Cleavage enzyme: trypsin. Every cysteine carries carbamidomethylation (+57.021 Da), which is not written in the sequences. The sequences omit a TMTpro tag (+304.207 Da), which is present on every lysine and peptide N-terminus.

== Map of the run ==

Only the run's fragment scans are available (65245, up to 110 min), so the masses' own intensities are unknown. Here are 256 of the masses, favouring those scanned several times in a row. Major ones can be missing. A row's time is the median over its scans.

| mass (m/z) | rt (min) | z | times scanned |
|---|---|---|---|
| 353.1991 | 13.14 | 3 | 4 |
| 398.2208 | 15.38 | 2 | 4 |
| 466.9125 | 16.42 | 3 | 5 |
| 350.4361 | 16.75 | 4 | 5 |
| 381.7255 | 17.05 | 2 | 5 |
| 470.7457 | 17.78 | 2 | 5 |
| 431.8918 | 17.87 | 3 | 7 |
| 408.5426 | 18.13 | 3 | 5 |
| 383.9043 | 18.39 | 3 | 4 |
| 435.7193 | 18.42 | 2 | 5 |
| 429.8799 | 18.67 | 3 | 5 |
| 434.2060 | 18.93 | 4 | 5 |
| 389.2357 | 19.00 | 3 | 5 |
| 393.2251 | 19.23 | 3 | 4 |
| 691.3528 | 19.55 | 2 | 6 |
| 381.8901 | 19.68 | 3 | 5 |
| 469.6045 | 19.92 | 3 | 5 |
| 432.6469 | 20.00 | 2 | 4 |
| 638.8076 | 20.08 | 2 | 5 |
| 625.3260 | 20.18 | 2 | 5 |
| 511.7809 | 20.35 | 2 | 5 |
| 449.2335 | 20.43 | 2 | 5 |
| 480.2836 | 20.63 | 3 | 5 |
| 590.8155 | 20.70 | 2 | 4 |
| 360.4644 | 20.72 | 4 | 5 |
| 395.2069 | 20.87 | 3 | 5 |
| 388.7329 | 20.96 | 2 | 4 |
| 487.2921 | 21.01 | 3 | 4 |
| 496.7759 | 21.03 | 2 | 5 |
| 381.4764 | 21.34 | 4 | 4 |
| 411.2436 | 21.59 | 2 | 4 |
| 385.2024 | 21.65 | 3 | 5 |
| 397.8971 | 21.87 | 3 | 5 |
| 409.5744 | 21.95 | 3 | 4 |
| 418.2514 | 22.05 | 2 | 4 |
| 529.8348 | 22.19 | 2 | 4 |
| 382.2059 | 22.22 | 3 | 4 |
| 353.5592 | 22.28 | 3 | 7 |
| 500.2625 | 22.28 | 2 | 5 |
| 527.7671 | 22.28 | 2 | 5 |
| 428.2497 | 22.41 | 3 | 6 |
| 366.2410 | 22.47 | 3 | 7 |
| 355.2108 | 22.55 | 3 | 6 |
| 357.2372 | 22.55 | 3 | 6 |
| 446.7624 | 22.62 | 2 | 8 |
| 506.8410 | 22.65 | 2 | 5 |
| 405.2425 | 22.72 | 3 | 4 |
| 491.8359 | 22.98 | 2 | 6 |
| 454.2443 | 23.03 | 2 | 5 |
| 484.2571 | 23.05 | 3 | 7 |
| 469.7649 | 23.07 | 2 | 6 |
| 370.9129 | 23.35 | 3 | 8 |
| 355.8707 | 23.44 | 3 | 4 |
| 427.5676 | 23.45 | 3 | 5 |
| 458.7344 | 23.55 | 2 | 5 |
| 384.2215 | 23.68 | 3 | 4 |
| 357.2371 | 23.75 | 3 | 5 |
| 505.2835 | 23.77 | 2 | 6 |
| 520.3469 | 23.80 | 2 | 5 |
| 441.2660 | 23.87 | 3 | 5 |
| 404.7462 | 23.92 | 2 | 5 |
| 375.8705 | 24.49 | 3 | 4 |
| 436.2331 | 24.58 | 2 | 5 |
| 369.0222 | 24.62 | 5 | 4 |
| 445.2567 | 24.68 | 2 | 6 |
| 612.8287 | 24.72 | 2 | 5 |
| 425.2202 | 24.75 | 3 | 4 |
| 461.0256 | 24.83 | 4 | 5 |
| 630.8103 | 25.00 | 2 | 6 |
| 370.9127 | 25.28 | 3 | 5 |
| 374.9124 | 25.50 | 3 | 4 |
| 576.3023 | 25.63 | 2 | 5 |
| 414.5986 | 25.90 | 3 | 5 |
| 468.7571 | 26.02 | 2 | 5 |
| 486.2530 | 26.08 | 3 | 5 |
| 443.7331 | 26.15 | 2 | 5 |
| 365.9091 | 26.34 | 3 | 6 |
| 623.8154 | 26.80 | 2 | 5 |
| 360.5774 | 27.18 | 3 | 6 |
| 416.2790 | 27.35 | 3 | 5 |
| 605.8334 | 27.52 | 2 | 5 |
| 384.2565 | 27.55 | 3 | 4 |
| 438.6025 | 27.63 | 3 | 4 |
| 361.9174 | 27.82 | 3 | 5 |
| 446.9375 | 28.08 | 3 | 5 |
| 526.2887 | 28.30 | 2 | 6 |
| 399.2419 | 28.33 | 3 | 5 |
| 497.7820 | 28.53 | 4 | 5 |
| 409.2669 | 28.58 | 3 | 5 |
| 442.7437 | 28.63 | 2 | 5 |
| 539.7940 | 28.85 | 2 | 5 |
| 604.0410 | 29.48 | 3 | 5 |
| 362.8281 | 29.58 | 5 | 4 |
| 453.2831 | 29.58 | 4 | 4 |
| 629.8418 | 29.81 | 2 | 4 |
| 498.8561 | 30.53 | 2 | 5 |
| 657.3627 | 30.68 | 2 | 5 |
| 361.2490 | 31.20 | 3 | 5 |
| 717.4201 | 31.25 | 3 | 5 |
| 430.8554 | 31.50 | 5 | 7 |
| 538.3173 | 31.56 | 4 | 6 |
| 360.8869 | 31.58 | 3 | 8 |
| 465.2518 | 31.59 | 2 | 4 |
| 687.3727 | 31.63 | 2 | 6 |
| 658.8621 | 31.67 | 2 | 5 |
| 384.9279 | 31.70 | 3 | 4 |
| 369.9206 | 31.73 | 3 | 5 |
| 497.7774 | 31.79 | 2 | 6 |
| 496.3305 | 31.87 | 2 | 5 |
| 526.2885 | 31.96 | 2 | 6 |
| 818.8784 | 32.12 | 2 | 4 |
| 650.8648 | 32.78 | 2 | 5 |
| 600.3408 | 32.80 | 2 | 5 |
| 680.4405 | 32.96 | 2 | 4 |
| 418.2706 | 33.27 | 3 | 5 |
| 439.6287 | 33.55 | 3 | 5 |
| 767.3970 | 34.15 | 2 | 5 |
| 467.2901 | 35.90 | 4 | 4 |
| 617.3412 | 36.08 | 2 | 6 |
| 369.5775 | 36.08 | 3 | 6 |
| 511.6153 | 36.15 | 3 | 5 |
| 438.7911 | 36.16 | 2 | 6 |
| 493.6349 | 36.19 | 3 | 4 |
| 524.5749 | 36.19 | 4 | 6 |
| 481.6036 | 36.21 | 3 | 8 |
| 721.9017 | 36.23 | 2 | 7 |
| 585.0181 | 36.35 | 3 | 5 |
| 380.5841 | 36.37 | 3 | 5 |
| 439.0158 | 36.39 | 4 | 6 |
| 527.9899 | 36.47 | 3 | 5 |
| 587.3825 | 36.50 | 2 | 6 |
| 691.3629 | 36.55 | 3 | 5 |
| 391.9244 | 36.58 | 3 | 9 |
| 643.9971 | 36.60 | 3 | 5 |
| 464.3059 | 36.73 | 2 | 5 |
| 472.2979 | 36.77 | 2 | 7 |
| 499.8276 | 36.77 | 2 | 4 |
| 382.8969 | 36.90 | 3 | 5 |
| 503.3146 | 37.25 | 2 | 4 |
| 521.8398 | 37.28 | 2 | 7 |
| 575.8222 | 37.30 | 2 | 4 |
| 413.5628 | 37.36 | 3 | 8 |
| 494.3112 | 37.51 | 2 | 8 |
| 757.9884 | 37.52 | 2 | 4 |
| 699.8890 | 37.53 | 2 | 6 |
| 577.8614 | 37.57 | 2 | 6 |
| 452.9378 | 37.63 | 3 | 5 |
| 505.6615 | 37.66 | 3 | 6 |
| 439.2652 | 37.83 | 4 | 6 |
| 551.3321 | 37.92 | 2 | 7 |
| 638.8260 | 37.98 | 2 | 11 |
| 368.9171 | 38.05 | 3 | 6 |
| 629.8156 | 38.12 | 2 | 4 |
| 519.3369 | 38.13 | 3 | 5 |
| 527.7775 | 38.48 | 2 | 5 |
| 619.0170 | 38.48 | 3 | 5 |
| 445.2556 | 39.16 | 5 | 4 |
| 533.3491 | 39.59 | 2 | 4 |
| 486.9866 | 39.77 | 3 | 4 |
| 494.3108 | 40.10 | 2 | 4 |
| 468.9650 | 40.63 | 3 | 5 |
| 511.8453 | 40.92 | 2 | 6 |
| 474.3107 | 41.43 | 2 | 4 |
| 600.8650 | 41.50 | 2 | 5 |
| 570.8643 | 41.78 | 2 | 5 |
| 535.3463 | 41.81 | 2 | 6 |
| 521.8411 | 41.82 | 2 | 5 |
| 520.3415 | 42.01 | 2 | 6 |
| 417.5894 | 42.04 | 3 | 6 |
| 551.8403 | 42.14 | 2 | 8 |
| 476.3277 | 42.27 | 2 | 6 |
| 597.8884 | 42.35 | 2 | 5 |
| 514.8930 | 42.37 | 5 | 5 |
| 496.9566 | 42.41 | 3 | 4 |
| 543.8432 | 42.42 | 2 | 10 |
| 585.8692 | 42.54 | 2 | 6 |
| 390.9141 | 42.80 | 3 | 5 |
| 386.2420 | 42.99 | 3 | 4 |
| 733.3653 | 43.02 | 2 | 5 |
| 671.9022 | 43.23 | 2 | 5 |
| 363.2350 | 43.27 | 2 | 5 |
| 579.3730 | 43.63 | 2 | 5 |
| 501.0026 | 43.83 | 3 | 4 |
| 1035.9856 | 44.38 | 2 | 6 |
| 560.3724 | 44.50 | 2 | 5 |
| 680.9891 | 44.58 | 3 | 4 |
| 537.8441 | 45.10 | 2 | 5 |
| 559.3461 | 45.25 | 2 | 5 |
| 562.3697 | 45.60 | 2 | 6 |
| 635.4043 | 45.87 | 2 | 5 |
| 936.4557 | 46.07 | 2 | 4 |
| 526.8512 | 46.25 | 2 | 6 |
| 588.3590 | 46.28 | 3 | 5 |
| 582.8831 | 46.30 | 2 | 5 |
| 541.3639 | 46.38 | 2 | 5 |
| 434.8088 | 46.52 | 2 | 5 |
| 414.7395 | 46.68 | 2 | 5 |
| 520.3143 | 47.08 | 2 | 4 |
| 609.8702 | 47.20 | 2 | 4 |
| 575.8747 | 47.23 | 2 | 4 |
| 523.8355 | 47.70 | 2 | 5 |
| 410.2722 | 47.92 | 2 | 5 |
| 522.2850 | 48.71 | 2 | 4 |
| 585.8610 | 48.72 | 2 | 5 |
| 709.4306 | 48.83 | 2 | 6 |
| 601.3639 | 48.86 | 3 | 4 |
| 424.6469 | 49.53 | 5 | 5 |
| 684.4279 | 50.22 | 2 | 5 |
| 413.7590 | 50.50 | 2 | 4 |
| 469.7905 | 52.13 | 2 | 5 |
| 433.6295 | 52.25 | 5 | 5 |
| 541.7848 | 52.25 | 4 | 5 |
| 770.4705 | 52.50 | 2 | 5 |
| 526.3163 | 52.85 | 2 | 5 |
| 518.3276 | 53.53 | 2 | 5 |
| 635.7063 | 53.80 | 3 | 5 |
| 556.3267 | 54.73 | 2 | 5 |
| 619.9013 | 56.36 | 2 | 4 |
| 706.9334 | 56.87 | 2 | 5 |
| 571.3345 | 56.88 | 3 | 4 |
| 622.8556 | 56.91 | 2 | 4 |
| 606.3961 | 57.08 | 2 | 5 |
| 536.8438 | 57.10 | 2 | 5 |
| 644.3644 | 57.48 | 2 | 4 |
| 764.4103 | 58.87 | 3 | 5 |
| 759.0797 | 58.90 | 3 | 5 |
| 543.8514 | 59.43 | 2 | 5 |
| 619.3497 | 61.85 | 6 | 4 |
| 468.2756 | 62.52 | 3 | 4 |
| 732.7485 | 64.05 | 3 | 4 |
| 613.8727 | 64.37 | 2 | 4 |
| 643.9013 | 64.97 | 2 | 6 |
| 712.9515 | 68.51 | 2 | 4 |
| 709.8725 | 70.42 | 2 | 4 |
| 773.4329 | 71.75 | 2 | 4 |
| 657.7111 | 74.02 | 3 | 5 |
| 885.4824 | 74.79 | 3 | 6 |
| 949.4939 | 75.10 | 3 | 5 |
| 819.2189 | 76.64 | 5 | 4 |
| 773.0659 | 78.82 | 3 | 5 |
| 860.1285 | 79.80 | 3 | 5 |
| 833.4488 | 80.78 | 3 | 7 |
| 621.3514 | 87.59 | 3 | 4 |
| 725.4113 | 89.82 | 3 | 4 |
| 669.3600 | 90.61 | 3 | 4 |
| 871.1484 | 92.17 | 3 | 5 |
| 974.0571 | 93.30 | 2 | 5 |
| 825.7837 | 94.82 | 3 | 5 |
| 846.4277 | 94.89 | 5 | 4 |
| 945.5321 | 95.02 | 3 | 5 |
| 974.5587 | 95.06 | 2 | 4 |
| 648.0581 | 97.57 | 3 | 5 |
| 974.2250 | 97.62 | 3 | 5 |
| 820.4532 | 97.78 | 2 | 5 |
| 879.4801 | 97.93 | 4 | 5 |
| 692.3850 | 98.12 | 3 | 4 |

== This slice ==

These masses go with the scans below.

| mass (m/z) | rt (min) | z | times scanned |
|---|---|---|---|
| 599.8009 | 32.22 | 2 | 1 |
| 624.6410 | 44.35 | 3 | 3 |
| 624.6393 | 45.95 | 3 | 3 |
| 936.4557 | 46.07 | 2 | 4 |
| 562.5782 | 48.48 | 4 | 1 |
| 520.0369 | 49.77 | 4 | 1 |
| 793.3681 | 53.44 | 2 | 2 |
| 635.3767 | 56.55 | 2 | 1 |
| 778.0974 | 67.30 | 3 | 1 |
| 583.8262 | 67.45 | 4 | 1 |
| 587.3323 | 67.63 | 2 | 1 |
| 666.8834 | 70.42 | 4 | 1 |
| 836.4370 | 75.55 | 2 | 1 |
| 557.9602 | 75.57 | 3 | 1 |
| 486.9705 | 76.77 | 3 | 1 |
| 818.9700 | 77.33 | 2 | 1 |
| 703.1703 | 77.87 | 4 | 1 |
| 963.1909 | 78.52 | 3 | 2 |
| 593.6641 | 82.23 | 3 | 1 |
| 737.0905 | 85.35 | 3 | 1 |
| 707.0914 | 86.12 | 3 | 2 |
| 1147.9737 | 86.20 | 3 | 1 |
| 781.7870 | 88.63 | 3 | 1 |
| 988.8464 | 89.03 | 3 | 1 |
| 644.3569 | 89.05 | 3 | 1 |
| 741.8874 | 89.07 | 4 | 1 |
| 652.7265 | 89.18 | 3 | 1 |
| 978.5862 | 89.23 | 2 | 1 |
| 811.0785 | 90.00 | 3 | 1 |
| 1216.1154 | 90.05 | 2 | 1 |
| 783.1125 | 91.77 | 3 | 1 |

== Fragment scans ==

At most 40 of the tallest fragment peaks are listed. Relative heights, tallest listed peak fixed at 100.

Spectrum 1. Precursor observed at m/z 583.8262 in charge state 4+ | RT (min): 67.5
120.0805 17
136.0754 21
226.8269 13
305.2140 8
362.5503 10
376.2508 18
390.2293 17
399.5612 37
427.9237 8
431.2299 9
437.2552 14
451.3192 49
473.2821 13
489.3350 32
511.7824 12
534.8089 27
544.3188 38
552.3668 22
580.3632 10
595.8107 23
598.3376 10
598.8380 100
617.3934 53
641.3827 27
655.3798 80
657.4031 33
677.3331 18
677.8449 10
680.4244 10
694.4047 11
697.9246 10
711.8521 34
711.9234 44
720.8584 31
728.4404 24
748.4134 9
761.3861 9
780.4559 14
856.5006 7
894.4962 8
Peak assignments: 451.3192 y1 +K, 552.3668 y2 +T, 680.4244 y3 +Q, 431.2299 b5 2+, 595.8107 b8 2+ +LSE, 720.8584 b10 2+ +YS, 711.8521 b10-H2O 2+, 761.3861 b11-H2O 2+, 136.0754 immonium Y, 305.2140 tag ion
Top candidate: RMPGDLSEYSVIQTK
ID confidence: 99%
Alternative assignments: n/a
Probably mixed in: AIQYNQAIAALNR (3+), giving 473.2821 y4, 489.3350 b2, 544.3188 y5, 617.3934 b3, 657.4031 y6, 728.4404 y7, 780.4559 b4, 856.5006 y8, 894.4962 b5

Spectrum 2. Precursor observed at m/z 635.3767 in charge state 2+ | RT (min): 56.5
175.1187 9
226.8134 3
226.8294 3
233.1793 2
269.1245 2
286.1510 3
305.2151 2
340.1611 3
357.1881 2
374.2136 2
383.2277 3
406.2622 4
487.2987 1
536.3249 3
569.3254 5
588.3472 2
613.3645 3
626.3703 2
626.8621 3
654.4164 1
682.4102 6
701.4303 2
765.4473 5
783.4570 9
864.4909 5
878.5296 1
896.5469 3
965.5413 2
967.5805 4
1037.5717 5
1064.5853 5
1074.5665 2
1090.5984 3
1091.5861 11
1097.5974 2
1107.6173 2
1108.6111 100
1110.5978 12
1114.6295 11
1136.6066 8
Peak assignments: 175.1187 y1 +R, 374.2136 y3 +AQ, 487.2987 y4 +L, 588.3472 y5 +T, 701.4303 y6 +I, 864.4909 y7 +Y, 406.2622 b1 +T, 569.3254 b2 +Y, 682.4102 b3 +I, 783.4570 b4 +T, 896.5469 b5 +L, 967.5805 b6 +A, 286.1510 y2-NH3, 357.1881 y3-NH3, 765.4473 b4-H2O, 878.5296 b5-H2O, 654.4164 a3, 626.3703 precursor-H2O 2+, 626.8621 precursor-NH3 2+, 305.2151 tag ion
Top candidate: TYITLAQR
ID confidence: 99%
Alternative assignments: n/a

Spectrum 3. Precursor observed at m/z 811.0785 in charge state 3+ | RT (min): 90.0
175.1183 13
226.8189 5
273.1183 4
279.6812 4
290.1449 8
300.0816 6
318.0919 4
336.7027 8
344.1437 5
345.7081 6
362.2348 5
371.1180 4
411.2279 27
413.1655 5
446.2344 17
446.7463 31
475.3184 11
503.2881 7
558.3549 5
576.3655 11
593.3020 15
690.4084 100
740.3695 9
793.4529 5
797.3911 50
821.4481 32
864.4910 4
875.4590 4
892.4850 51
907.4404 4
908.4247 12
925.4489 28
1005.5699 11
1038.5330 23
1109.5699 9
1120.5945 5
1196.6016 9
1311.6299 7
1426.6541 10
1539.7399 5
Peak assignments: 175.1183 y1 +R, 290.1449 y2 +D, 446.2344 y4 +GV, 593.3020 y5 +F, 740.3695 y6 +F, 797.3911 y7 +G, 925.4489 y8 +Q, 1038.5330 y9 +L, 1109.5699 y10 +A, 1196.6016 y11 +S, 1311.6299 y12 +D, 1426.6541 y13 +D, 1539.7399 y14 +L, 362.2348 b1 +G, 475.3184 b2 +L, 576.3655 b3 +T, 690.4084 b4 +N, 821.4481 b5 +M, 892.4850 b6 +A, 1005.5699 b7 +L, 1120.5945 b8 +D, 273.1183 y2-NH3, 907.4404 y8-H2O, 908.4247 y8-NH3, 558.3549 b3-H2O, 875.4590 b6-NH3, 793.4529 a5, 864.4910 a6, 300.0816 int DDS-H2O, 318.0919 int DDS, 344.1437 int LDD
Top candidate: GLTNMALDDSALQGFFGVDR
ID confidence: 99%
Alternative assignments: n/a

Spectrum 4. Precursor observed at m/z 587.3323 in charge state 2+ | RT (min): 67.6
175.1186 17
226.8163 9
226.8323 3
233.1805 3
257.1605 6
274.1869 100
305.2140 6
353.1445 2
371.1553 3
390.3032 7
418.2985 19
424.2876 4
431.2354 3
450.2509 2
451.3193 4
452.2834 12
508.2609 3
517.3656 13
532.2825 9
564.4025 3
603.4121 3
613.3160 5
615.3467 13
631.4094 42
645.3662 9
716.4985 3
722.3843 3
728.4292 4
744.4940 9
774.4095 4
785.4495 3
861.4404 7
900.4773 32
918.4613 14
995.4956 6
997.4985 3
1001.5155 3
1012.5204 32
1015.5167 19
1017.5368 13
Peak assignments: 175.1186 y1 +R, 274.1869 y2 +V, 722.3843 y6, 452.2834 b1 +F, 615.3467 b2 +Y, 728.4292 b3 +I, 785.4495 b4 +G, 900.4773 b5 +D, 257.1605 y2-NH3, 424.2876 a1, 305.2140 tag ion
Top candidate: FYIGDVR
ID confidence: 99%
Alternative assignments: n/a
Probably mixed in: IVNLPGSEITQQR (3+), giving 431.2354 y3, 517.3656 b2, 532.2825 y4, 631.4094 b3, 645.3662 y5, 744.4940 b4, 774.4095 y6, 861.4404 y7, 918.4613 y8, 1015.5167 y9

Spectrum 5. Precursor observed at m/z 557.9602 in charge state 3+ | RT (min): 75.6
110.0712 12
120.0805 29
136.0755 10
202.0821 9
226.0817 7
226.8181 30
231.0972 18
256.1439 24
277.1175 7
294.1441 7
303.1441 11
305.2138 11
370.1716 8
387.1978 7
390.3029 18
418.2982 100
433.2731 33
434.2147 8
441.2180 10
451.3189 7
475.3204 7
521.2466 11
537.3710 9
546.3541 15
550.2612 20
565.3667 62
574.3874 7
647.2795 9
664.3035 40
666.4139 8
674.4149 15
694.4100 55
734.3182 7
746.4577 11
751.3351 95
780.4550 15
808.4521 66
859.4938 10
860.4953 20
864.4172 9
Peak assignments: 231.0972 y2 +PD, 387.1978 y3 +R, 550.2612 y4 +Y, 664.3035 y5 +N, 751.3351 y6 +S, 864.4172 y7 +I, 418.2982 b1 +L, 565.3667 b2 +F, 694.4100 b3 +E, 808.4521 b4 +N, 370.1716 y3-NH3, 647.2795 y5-NH3, 390.3029 a1, 537.3710 a2, 666.4139 a3, 780.4550 a4, 202.0821 int SN, 277.1175 int FE, 434.2147 int NYR, 521.2466 int SNYR, 120.0805 immonium F, 136.0755 immonium Y, 305.2138 tag ion
Top candidate: LFENISNYRPD
ID confidence: 99%
Alternative assignments: n/a

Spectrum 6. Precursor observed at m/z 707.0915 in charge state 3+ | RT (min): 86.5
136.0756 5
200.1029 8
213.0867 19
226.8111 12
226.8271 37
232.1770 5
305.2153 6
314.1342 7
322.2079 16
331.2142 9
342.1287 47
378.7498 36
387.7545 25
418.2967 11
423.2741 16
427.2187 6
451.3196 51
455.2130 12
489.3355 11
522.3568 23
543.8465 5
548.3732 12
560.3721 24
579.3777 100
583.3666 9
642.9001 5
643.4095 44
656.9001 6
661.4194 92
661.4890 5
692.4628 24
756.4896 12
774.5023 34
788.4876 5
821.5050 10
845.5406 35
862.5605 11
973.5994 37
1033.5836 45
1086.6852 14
Peak assignments: 451.3196 y1 +K, 522.3568 y2 +A, 579.3777 y3 +G, 692.4628 y4 +I, 821.5050 y5 +Q[Deamidated], 1033.5836 y7 +PD, 418.2967 b1 +L, 489.3355 b2 +A, 560.3721 b3 +A, 661.4194 b4 +T, 774.5023 b5 +I, 845.5406 b6 +A, 973.5994 b7 +Q, 1086.6852 b8 +L, 643.4095 b4-H2O, 756.4896 b5-H2O, 200.1029 int AQ, 213.0867 int PD, 342.1287 int PDQ[Deamidated], 455.2130 int LPDQ[Deamidated], 305.2153 tag ion
Top candidate: LAATIAQLPDQ[Deamidated]IGAK
ID confidence: 99%
Alternative assignments: n/a

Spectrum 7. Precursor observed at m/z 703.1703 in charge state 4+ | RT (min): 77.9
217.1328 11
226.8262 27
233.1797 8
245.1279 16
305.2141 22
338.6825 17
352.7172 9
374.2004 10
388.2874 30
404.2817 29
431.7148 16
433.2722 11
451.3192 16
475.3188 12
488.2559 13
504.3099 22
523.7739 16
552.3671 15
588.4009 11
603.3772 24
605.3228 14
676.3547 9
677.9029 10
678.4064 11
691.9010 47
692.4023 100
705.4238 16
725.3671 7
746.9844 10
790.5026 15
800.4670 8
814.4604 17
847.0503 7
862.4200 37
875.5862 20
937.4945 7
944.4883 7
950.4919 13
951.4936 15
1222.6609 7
Peak assignments: 451.3192 y1 +K, 552.3671 y2 +T, 875.5862 y5 +PLI, 746.9844 y8 2+ +GQK, 790.5026 y9 2+ +S, 847.0503 y10 2+ +I, 605.3228 b3 +DNA, 676.3547 b4 +A, 862.4200 b6 +AD, 705.4238 int SGQK, 305.2141 tag ion
Top candidate: DNAAADLAAISGQKPLITK
ID confidence: 99%
Alternative assignments: n/a

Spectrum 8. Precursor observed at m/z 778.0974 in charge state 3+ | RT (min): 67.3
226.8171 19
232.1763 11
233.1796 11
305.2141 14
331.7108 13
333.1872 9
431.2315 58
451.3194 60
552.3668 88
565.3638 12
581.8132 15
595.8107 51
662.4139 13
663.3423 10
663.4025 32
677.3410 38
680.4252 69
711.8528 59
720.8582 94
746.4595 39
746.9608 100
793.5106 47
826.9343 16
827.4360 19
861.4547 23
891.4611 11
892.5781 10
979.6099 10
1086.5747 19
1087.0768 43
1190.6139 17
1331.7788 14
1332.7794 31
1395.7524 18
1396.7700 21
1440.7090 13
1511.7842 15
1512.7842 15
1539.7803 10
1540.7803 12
Same neutral mass as scan 1, at another charge and at about the same time. Recurring here: that scan's b5 2+, b8 2+, b10 2+, y1, y2 and y3.
Peak assignments: 451.3194 y1 +K, 552.3668 y2 +T, 680.4252 y3 +Q, 793.5106 y4 +I, 892.5781 y5 +V, 979.6099 y6 +S, 861.4547 b5, 431.2315 b5 2+, 1190.6139 b8 +LSE, 595.8107 b8 2+, 677.3410 b9 2+ +Y, 1440.7090 b10 +S, 720.8582 b10 2+, 1539.7803 b11 +V, 826.9343 b12 2+ +I, 662.4139 y3-H2O, 663.4025 y3-NH3, 331.7108 y3-H2O 2+, 711.8528 b10-H2O 2+, 1511.7842 a11, 305.2141 tag ion, 827.4360 b12 2+ isotope, 1512.7842 a11 isotope, 1540.7803 b11 isotope
Top candidate: RMPGDLSEYSVIQTK
ID confidence: 99%
Alternative assignments: n/a

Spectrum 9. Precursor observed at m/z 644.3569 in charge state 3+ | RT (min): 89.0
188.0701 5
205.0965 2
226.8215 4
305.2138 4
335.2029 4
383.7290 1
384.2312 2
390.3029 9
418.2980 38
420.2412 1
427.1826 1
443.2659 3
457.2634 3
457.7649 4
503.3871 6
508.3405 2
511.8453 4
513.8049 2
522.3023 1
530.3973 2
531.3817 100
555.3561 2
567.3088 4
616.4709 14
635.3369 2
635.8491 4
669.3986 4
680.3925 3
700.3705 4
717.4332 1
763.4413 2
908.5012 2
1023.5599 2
Peak assignments: 522.3023 y4, 763.4413 y6 +QI, 1023.5599 y8 +PY, 420.2412 b1 +D, 567.3088 b2 +F, 680.3925 b3 +I, 908.5012 b5 +ID, 305.2138 tag ion
Top candidate: DFIIDPYQIYLAR
ID confidence: 90%
Alternative assignments: n/a

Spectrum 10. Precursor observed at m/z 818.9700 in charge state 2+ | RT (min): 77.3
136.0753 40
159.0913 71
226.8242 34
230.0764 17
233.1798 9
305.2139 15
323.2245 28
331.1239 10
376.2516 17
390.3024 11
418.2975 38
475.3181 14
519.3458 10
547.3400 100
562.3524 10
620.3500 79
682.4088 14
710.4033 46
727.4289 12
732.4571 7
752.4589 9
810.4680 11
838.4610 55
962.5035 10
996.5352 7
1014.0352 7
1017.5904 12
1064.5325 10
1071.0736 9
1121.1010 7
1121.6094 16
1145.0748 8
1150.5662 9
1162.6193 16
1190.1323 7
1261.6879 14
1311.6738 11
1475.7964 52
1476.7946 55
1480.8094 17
Peak assignments: 620.3500 y6, 962.5035 y10, 1162.6193 y12 +SI, 1261.6879 y13 +V, 376.2516 b1 +A, 475.3181 b2 +V, 562.3524 b3 +S, 732.4571 b5 +IG, 1017.5904 b8 +VAD, 305.2139 tag ion
Top candidate: AVSIGVADGAGIFR
ID confidence: 90%
Alternative assignments: n/a

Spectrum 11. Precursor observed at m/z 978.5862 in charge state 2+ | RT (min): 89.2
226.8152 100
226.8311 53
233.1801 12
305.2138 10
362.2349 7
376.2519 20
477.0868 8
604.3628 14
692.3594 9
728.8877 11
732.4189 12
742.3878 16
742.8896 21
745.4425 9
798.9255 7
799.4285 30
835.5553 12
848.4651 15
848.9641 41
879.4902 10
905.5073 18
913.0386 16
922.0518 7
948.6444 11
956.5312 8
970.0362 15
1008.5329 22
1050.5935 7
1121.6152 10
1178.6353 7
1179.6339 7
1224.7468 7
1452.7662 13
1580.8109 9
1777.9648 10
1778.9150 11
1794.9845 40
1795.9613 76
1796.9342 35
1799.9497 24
Peak assignments: 835.5553 y5, 948.6444 y6 +L, 1224.7468 y8 +FE, 362.2349 b1 +G, 604.3628 b3 +LE, 732.4189 b4 +Q, 879.4902 b5 +F, 1008.5329 b6 +E, 1121.6152 b7 +L, 1178.6353 b8 +G, 913.0386 b11 2+ +TLK, 305.2138 tag ion, 1179.6339 b8 isotope
Top candidate: GLEQFELGTLKL
ID confidence: 99%
Alternative assignments: n/a

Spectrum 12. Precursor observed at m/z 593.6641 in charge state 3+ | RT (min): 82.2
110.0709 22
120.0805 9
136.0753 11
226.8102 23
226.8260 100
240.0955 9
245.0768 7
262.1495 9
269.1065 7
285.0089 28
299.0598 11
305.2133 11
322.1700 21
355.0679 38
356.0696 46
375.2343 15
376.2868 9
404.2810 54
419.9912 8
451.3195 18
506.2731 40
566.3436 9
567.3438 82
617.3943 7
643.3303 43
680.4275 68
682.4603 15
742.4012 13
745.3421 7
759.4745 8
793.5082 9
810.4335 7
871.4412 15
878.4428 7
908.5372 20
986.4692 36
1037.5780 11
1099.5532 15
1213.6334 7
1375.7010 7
Peak assignments: 262.1495 y2 +SR, 375.2343 y3 +L, 506.2731 y4 +M, 643.3303 y5 +H, 322.1700 y5 2+, 742.4012 y6 +V, 871.4412 y7 +E, 986.4692 y8 +D, 1099.5532 y9 +I, 1375.7010 y11 +YL, 404.2810 b1 +V, 567.3438 b2 +Y, 680.4275 b3 +L, 793.5082 b4 +I, 908.5372 b5 +D, 1037.5780 b6 +E, 376.2868 a1, 245.0768 int DE, 269.1065 int HM, 110.0709 immonium H, 136.0753 immonium Y, 305.2133 tag ion
Top candidate: VYLIDEVHMLSR
ID confidence: 99%
Alternative assignments: n/a

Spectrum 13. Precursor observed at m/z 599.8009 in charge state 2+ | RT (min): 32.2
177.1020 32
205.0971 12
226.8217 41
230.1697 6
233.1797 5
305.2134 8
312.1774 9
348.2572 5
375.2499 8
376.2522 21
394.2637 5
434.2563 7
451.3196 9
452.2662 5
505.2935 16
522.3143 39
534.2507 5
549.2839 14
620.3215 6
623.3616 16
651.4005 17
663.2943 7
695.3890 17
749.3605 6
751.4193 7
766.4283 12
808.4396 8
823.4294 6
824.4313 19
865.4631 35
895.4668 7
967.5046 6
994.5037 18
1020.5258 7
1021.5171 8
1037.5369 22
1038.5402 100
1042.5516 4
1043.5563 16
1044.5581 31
Peak assignments: no ion series assigned
Top candidate: not identified

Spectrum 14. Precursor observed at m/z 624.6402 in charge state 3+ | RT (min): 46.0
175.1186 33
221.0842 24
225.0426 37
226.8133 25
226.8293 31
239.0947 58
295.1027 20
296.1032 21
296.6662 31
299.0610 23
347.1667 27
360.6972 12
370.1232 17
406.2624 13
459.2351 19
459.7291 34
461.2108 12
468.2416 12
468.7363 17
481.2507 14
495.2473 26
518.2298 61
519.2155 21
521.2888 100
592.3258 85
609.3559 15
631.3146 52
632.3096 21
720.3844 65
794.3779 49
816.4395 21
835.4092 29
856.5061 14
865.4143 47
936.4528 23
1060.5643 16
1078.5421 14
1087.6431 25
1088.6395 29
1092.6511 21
Peak assignments: 175.1186 y1 +R, 347.1667 y3 +GD, 461.2108 y4 +N, 518.2298 y5 +G, 631.3146 y6 +I, 794.3779 y7 +Y, 865.4143 y8 +A, 406.2624 b1 +T, 521.2888 b2 +D, 592.3258 b3 +A, 720.3844 b4 +Q, 835.4092 b5 +N[Deamidated], 936.4528 b6 +T, 459.7291 y9-H2O 2+
Top candidate: TDAQN[Deamidated]TAAYIGNGDR
ID confidence: 99%
Alternative assignments: n/a

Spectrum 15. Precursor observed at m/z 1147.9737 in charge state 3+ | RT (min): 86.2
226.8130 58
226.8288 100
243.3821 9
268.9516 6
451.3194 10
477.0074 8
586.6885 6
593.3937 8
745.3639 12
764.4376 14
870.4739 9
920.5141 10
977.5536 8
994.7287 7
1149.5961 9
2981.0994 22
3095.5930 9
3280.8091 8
Peak assignments: no ion series assigned
Top candidate: no peptide assigned

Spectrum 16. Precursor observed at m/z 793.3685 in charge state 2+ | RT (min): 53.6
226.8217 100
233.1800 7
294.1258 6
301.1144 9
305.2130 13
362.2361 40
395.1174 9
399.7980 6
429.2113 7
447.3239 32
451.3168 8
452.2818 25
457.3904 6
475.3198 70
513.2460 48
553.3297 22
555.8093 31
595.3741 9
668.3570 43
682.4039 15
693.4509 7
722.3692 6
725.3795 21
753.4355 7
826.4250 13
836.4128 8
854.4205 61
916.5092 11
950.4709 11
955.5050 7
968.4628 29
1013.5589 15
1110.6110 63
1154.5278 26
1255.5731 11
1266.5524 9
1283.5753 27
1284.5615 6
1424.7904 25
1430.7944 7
Peak assignments: 452.2818 b1 +F, 553.3297 b2 +T, 668.3570 b3 +D, 725.3795 b4 +G, 854.4205 b5 +E, 968.4628 b6 +N, 1154.5278 b8 +GE, 1283.5753 b9 +E, 836.4128 b5-H2O, 1266.5524 b9-NH3, 826.4250 a5, 1255.5731 a9, 301.1144 int GEN, 305.2130 tag ion
Top candidate: FTDGENGEEING
ID confidence: 99%
Alternative assignments: n/a
Probably mixed in: GIPPYASGSK (2+), giving 451.3168 y1, 475.3198 b2, 595.3741 y3, 682.4039 y4, 916.5092 y6, 1013.5589 y7, 1110.6110 y8

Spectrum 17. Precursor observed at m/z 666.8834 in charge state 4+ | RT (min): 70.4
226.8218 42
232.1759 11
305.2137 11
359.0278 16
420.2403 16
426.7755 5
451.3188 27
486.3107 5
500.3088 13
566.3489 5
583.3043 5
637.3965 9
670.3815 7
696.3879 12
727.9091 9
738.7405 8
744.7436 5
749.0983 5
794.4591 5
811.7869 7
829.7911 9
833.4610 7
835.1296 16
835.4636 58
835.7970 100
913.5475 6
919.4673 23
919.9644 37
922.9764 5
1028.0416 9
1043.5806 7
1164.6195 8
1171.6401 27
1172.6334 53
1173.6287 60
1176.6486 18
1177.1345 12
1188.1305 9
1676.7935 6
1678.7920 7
Peak assignments: 451.3188 y1 +K, 566.3489 y2 +D, 794.4591 y4 +VE, 670.3815 y8 2+, 833.4610 y11 2+ +PQT, 749.0983 y13 3+ +KF, 420.2403 b1 +D, 426.7755 b2 2+ +K, 500.3088 b3 2+ +F, 727.9091 b7 2+, 738.7405 b13 3+, 305.2137 tag ion
Top candidate: DKFPQTELFRVEDK
ID confidence: 99%
Alternative assignments: n/a

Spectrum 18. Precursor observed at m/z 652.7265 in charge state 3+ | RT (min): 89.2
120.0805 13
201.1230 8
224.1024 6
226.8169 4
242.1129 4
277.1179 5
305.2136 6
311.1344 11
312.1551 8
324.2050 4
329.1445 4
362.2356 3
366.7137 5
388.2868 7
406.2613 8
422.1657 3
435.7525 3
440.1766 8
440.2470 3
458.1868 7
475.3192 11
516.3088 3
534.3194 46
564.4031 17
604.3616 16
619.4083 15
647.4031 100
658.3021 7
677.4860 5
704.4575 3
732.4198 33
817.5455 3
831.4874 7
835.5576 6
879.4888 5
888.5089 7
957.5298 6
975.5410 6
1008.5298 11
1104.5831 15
Same neutral mass as scan 11, in a different charge state and at about the same time. The peaks in common include scan 11's b1, b3, b4, b5, b6 and y5.
Peak assignments: 564.4031 y2 +KL, 677.4860 y3 +L, 835.5576 y5 +GT, 362.2356 b1 +G, 475.3192 b2 +L, 604.3616 b3 +E, 732.4198 b4 +Q, 879.4888 b5 +F, 1008.5298 b6 +E, 817.5455 y5-H2O, 1104.5831 b7-NH3, 704.4575 int GTLK, 120.0805 immonium F, 305.2136 tag ion
Top candidate: GLEQFELGTLKL
ID confidence: 99%
Alternative assignments: n/a

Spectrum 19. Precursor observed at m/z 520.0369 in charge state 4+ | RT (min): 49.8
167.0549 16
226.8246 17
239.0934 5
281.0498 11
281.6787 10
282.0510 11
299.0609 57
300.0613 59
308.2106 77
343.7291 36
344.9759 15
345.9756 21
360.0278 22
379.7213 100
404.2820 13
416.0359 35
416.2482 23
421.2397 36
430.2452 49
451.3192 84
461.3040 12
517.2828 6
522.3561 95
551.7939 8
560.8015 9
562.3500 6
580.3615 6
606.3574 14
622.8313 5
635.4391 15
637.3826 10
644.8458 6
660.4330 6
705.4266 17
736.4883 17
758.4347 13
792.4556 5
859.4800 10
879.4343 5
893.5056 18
Peak assignments: no ion series assigned
Top candidate: unidentified

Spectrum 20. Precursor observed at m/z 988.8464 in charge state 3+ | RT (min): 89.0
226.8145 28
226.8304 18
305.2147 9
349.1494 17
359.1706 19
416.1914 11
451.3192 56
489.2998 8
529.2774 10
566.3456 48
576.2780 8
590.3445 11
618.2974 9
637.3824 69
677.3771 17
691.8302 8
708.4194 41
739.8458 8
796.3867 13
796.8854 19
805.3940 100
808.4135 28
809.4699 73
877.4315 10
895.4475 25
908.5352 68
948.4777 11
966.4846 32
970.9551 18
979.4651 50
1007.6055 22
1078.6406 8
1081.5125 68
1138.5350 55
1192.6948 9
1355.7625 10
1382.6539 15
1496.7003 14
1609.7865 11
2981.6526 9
Peak assignments: 451.3192 y1 +K, 566.3456 y2 +D, 637.3824 y3 +A, 708.4194 y4 +A, 809.4699 y5 +T, 908.5352 y6 +V, 1007.6055 y7 +V, 1078.6406 y8 +A, 1192.6948 y9 +N, 489.2998 b2 +PS, 590.3445 b3 +T, 677.3771 b4 +S, 808.4135 b5 +M, 895.4475 b6 +S, 966.4846 b7 +A, 1081.5125 b8 +D, 1138.5350 b9 +G, 1382.6539 b11 +PF, 1496.7003 b12 +N, 1609.7865 b13 +L, 877.4315 b6-H2O, 948.4777 b7-H2O, 349.1494 int YNA, 359.1706 int PFN, 416.1914 int GPFN, 305.2147 tag ion
Top candidate: PSTSMSADGPFNLYNAVVTAADK
ID confidence: 99%
Alternative assignments: n/a

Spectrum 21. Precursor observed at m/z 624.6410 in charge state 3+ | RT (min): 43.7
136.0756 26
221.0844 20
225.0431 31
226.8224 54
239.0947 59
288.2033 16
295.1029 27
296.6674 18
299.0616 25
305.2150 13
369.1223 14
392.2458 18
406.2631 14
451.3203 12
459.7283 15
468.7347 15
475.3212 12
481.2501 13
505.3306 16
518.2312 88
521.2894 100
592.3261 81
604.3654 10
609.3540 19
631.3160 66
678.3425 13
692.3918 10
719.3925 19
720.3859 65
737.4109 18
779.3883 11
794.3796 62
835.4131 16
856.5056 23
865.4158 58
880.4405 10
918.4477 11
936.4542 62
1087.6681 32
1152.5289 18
Same precursor as scan 14, but 2 min earlier. Shared peaks include that scan's b3, b4, b5, b6, y5, y6, y7 and y8.
Peak assignments: 518.2312 y5, 631.3160 y6 +I, 794.3796 y7 +Y, 865.4158 y8 +A, 468.7347 y9 2+ +A, 1152.5289 y11 +N[Deamidated]T, 406.2631 b1 +T, 521.2894 b2 +D, 592.3261 b3 +A, 720.3859 b4 +Q, 835.4131 b5 +N[Deamidated], 936.4542 b6 +T, 459.7283 y9-H2O 2+, 918.4477 b6-H2O, 692.3918 a4, 136.0756 immonium Y, 305.2150 tag ion
Top candidate: TDAQN[Deamidated]TAAYIGNGDR
ID confidence: 99%
Alternative assignments: n/a

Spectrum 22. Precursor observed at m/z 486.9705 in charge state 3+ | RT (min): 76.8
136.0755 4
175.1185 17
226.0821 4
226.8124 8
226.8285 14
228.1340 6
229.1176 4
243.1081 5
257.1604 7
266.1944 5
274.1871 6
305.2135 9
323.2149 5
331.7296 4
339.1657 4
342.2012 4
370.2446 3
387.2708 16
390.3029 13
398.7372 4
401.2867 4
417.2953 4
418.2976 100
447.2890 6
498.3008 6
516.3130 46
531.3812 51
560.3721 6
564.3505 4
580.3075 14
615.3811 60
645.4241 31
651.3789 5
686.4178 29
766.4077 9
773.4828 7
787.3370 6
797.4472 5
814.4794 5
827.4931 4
Peak assignments: 175.1185 y1 +R, 274.1871 y2 +V, 387.2708 y3 +I, 516.3130 y4 +E, 615.3811 y5 +V, 686.4178 y6 +A, 814.4794 y7 +Q, 418.2976 b1 +L, 531.3812 b2 +I, 645.4241 b3 +N, 773.4828 b4 +Q, 257.1604 y2-NH3, 370.2446 y3-NH3, 498.3008 y4-H2O, 797.4472 y7-NH3, 398.7372 y7-H2O 2+, 827.4931 b5-NH3, 390.3029 a1, 228.1340 int IN, 229.1176 int VE, 243.1081 int NQ, 342.2012 int VEI, 305.2135 tag ion
Top candidate: LINQAVEIVR
ID confidence: 99%
Alternative assignments: n/a

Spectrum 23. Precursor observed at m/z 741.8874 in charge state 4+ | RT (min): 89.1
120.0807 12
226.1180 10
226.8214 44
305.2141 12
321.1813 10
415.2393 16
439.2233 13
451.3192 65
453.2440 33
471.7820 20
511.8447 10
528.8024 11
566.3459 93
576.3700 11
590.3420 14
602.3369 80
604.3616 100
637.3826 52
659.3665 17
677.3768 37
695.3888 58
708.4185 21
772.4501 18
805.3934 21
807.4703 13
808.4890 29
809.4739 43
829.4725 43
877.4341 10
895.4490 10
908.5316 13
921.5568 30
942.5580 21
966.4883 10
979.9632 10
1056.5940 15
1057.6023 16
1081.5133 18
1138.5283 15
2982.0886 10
The same neutral mass as scan 20, at another charge and at about the same time. Recurring here: that scan's b8, b9, y1, y2, y3, y4, y5 and y6.
Peak assignments: 451.3192 y1 +K, 566.3459 y2 +D, 637.3826 y3 +A, 708.4185 y4 +A, 809.4739 y5 +T, 908.5316 y6 +V, 590.3420 b3 +PST, 677.3768 b4 +S, 895.4490 b6 +MS, 966.4883 b7 +A, 1081.5133 b8 +D, 1138.5283 b9 +G, 659.3665 b4-H2O, 877.4341 b6-H2O, 120.0807 immonium F, 305.2141 tag ion
Top candidate: PSTSMSADGPFNLYNAVVTAADK
ID confidence: 99%
Alternative assignments: n/a

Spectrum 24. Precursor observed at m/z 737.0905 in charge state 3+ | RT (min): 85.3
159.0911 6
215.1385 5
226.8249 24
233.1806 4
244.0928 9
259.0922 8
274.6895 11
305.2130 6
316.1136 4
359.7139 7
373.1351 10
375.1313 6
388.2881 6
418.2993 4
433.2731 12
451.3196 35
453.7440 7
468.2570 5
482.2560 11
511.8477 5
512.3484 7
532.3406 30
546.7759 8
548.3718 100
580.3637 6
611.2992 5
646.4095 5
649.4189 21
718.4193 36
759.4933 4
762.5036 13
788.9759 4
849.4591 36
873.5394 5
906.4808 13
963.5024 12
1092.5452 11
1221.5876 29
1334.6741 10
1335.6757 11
Peak assignments: 451.3196 y1 +K, 548.3718 y2 +P, 274.6895 y2 2+, 649.4189 y3 +T, 762.5036 y4 +L, 433.2731 b1 +Q, 532.3406 b2 +V, 718.4193 b3 +W, 849.4591 b4 +M, 906.4808 b5 +G, 963.5024 b6 +G, 1092.5452 b7 +E, 1221.5876 b8 +E, 1334.6741 b9 +L, 215.1385 int LT, 244.0928 int GGE, 259.0922 int EE, 316.1136 int GEE, 373.1351 int GGEE, 375.1313 int MGGE, 159.0911 immonium W, 305.2130 tag ion, 1335.6757 b9 isotope
Top candidate: QVWMGGEELILTPK
ID confidence: 99%
Alternative assignments: n/a

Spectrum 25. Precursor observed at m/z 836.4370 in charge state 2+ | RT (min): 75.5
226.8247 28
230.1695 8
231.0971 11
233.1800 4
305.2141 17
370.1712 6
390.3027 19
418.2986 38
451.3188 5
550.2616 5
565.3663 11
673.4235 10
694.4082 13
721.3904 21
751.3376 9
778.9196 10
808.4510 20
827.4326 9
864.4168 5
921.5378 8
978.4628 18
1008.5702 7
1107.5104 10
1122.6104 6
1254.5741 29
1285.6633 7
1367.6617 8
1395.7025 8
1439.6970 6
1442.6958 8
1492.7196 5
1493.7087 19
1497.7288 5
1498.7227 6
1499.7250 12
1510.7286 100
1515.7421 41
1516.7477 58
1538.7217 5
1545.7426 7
The same neutral mass as scan 5, in a different charge state and at about the same time. Shared peaks include scan 5's b1, b2, b3, b4, y2, y4, y6 and y7.
Peak assignments: 231.0971 y2 +PD, 550.2616 y4 +YR, 751.3376 y6 +SN, 864.4168 y7 +I, 978.4628 y8 +N, 1107.5104 y9 +E, 1254.5741 y10 +F, 418.2986 b1 +L, 565.3663 b2 +F, 694.4082 b3 +E, 808.4510 b4 +N, 921.5378 b5 +I, 1008.5702 b6 +S, 1122.6104 b7 +N, 1285.6633 b8 +Y, 721.3904 b9 2+ +R, 370.1712 y3-NH3, 390.3027 a1, 827.4326 precursor-H2O 2+, 305.2141 tag ion
Top candidate: LFENISNYRPD
ID confidence: 99%
Alternative assignments: n/a

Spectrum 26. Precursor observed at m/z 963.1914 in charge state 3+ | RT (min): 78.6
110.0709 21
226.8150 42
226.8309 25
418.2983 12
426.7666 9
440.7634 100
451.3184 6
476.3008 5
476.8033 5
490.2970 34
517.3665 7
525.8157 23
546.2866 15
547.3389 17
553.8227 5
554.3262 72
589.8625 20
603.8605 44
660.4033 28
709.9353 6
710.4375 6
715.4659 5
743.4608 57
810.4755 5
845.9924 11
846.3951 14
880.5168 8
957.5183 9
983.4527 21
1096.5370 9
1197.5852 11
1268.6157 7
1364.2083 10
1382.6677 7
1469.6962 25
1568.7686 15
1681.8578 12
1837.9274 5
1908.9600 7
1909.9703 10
Peak assignments: 546.2866 y4, 846.3951 y7 +NAD, 983.4527 y8 +H, 1096.5370 y9 +L, 1197.5852 y10 +T, 1268.6157 y11 +A, 1382.6677 y12 +N, 1469.6962 y13 +S, 1568.7686 y14 +V, 1681.8578 y15 +L, 1837.9274 y17 +GV, 1908.9600 y18 +A, 418.2983 b1 +L, 547.3389 b2 +E, 743.4608 b4 +PV, 880.5168 b5 +H, 440.7634 b5 2+, 490.2970 b6 2+ +V, 525.8157 b7 2+ +A, 554.3262 b8 2+ +G, 603.8605 b9 2+ +V, 660.4033 b10 2+ +L, 709.9353 b11 2+ +V, 810.4755 b13 2+ +SN, 845.9924 b14 2+ +A, 715.4659 a4, 957.5183 precursor-NH3 3+, 110.0709 immonium H, 710.4375 b11 2+ isotope, 1909.9703 y18 isotope
Top candidate: LEPVHVAGVLVSNATLHNADEIER
ID confidence: 99%
Alternative assignments: n/a

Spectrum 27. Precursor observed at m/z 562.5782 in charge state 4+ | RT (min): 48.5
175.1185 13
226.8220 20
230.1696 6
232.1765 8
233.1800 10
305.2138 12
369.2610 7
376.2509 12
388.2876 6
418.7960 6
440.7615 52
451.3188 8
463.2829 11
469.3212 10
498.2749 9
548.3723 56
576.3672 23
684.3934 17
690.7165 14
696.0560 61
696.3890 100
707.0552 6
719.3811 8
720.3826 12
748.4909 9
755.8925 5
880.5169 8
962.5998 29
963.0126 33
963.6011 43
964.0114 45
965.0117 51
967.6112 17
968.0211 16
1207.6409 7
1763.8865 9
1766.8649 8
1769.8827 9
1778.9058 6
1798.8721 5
Peak assignments: 175.1185 y1 +R, 880.5169 y5, 440.7615 y5 2+, 498.2749 y6 2+ +D, 755.8925 y10 2+, 369.2610 b1 2+ +K, 418.7960 b2 2+ +V, 469.3212 b3 2+ +T, 684.3934 b6 2+ +WED, 305.2138 tag ion
Top candidate: KVTWEDGKSER
ID confidence: 99%
Alternative assignments: n/a

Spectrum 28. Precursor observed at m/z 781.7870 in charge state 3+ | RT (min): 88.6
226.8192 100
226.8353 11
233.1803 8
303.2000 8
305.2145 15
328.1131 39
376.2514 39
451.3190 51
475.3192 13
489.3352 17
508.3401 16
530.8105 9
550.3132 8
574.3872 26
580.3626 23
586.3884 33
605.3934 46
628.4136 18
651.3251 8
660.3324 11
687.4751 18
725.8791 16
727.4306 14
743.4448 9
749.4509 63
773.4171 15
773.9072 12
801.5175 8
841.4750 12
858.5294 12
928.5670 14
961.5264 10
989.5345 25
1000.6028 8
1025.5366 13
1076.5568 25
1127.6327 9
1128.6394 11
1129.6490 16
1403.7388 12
Peak assignments: 628.4136 y6, 743.4448 y7 +D, 1127.6327 y11, 475.3192 b2 +VA, 574.3872 b3 +V, 687.4751 b4 +I, 801.5175 b6 +GG, 858.5294 b7 +G, 961.5264 y21-NH3 2+, 305.2145 tag ion, 1128.6394 y11 isotope
Top candidate: VAVIGGGNSGVEAAIDLAGIVR as its M+1 isotope
ID confidence: 90%
Alternative assignments: n/a

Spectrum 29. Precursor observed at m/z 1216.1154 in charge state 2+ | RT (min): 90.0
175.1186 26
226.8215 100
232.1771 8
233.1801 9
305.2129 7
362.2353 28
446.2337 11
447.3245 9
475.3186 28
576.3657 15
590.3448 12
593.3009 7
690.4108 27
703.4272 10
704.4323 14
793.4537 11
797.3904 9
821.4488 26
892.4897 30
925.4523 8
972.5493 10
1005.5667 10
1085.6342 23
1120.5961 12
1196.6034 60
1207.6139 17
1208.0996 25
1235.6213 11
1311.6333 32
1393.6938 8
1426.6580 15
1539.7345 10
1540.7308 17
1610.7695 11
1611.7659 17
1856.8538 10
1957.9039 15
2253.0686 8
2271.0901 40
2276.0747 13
Same neutral mass as scan 3, at another charge and at about the same time. The peaks in common include that scan's y4, y5, y7, y8, y11, y12, y13 and y14.
Peak assignments: 175.1186 y1 +R, 446.2337 y4 +GVD, 593.3009 y5 +F, 797.3904 y7 +GF, 925.4523 y8 +Q, 1196.6034 y11 +SAL, 1311.6333 y12 +D, 1426.6580 y13 +D, 1539.7345 y14 +L, 1610.7695 y15 +A, 362.2353 b1 +G, 475.3186 b2 +L, 576.3657 b3 +T, 690.4108 b4 +N, 821.4488 b5 +M, 892.4897 b6 +A, 1005.5667 b7 +L, 1120.5961 b8 +D, 1235.6213 b9 +D, 1393.6938 b11 +SA, 447.3245 a2, 793.4537 a5, 305.2129 tag ion, 1540.7308 y14 isotope, 1611.7659 y15 isotope
Top candidate: GLTNMALDDSALQGFFGVDR
ID confidence: 99%
Alternative assignments: n/a

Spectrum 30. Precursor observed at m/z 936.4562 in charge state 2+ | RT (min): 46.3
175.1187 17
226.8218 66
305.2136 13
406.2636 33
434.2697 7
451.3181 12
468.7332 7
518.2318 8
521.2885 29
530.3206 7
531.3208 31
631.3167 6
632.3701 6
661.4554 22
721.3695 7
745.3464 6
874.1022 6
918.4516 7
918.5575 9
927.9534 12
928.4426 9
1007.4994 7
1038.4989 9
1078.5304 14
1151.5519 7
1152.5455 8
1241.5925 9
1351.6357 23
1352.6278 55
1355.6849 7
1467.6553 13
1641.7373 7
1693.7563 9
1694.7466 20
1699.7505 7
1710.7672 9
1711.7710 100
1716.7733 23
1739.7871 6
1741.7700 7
Same neutral mass as scan 14, at another charge and at about the same time. A modification may sit on another residue here, which would move the fragments between the two sites. Recurring here: that scan's b1, b2, y1, y5 and y6.
Peak assignments: 175.1187 y1 +R, 518.2318 y5, 631.3167 y6 +I, 468.7332 y9 2+ +AAY, 1151.5519 y11 +NT, 1351.6357 y13 +AQ[Deamidated], 406.2636 b1 +T, 521.2885 b2 +D, 721.3695 b4 +AQ[Deamidated], 1007.4994 b7 +NTA, 1078.5304 b8 +A, 1241.5925 b9 +Y, 918.4516 b6-H2O, 927.9534 precursor-NH3 2+, 305.2136 tag ion, 1152.5455 y11 isotope
Top candidate: TDAQ[Deamidated]NTAAYIGNGDR
ID confidence: 98%
Alternative assignments: n/a

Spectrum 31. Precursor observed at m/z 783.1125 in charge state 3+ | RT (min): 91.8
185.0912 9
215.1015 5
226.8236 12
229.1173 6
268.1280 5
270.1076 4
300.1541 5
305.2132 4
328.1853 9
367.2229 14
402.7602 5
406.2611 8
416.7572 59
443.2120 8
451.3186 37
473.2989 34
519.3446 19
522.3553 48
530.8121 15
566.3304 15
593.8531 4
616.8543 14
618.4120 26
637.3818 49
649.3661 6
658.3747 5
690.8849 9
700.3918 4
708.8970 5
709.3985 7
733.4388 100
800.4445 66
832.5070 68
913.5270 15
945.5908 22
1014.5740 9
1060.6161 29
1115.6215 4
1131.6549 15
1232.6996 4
Peak assignments: 451.3186 y1 +K, 522.3553 y2 +A, 637.3818 y3 +N[Deamidated], 800.4445 y4 +Y, 913.5270 y5 +L, 1014.5740 y6 +T, 1115.6215 y7 +T, 406.2611 b1 +T, 519.3446 b2 +I, 618.4120 b3 +V, 733.4388 b4 +D, 832.5070 b5 +V, 945.5908 b6 +L, 1060.6161 b7 +D, 1131.6549 b8 +A, 1232.6996 b9 +T, 215.1015 int VD, 229.1173 int LD, 300.1541 int LDA, 328.1853 int IVD, 443.2120 int DVLD, 305.2132 tag ion
Top candidate: TIVDVLDATTTLYN[Deamidated]AK
ID confidence: 99%
Alternative assignments: n/a

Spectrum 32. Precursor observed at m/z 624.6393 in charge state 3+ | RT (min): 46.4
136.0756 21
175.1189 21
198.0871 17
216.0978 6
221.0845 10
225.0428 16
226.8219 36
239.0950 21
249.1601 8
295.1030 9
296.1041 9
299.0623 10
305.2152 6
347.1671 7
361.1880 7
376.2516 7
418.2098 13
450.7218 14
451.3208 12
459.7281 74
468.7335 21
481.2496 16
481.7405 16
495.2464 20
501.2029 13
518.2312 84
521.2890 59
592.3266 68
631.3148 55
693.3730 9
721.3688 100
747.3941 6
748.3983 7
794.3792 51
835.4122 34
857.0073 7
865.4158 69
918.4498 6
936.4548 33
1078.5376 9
Same neutral mass as scan 30, at another charge and at about the same time. Recurring here: that scan's b2, b4, b8, y1, y5, y6 and y9 2+.
Peak assignments: 175.1189 y1 +R, 347.1671 y3 +GD, 518.2312 y5 +GN, 631.3148 y6 +I, 794.3792 y7 +Y, 865.4158 y8 +A, 468.7335 y9 2+ +A, 521.2890 b2 +TD, 592.3266 b3 +A, 721.3688 b4 +Q[Deamidated], 835.4122 b5 +N, 936.4548 b6 +T, 1078.5376 b8 +AA, 501.2029 y5-NH3, 459.7281 y9-H2O 2+, 918.4498 b6-H2O, 693.3730 a4, 198.0871 int NT-H2O, 216.0978 int NT, 136.0756 immonium Y, 305.2152 tag ion
Top candidate: TDAQ[Deamidated]NTAAYIGNGDR
ID confidence: 99%
Alternative assignments: n/a

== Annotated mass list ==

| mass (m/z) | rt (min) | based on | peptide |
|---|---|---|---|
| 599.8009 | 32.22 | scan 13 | no label |
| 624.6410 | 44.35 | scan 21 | TDAQN[Deamidated]TAAYIGNGDR |
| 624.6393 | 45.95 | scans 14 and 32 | TDAQ[Deamidated]NTAAYIGNGDR |
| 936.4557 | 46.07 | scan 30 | TDAQ[Deamidated]NTAAYIGNGDR |
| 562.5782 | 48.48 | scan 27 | KVTWEDGKSER |
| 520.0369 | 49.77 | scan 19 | no label |
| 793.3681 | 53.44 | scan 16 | FTDGENGEEING |
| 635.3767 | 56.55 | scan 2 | TYITLAQR |
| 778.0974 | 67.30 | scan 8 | RMPGDLSEYSVIQTK |
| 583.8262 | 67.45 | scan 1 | RMPGDLSEYSVIQTK |
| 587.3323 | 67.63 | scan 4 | FYIGDVR |
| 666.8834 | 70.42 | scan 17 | DKFPQTELFRVEDK |
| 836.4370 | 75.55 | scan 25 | LFENISNYRPD |
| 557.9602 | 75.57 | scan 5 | LFENISNYRPD |
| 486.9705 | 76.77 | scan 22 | LINQAVEIVR |
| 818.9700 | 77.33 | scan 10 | AVSIGVADGAGIFR |
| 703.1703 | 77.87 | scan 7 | DNAAADLAAISGQKPLITK |
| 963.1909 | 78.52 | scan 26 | LEPVHVAGVLVSNATLHNADEIER |
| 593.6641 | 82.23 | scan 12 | VYLIDEVHMLSR |
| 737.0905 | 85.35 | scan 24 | QVWMGGEELILTPK |
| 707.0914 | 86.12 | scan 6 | LAATIAQLPDQ[Deamidated]IGAK |
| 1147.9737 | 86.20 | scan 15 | no label |
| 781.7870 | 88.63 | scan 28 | VAVIGGGNSGVEAAIDLAGIVR as its M+1 isotope |
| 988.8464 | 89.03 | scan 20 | PSTSMSADGPFNLYNAVVTAADK |
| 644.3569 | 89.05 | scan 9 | DFIIDPYQIYLAR |
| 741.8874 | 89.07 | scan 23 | PSTSMSADGPFNLYNAVVTAADK |
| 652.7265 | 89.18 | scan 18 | GLEQFELGTLKL |
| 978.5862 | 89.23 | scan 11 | GLEQFELGTLKL |
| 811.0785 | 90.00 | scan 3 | GLTNMALDDSALQGFFGVDR |
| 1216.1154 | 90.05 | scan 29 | GLTNMALDDSALQGFFGVDR |
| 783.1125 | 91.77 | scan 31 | TIVDVLDATTTLYN[Deamidated]AK |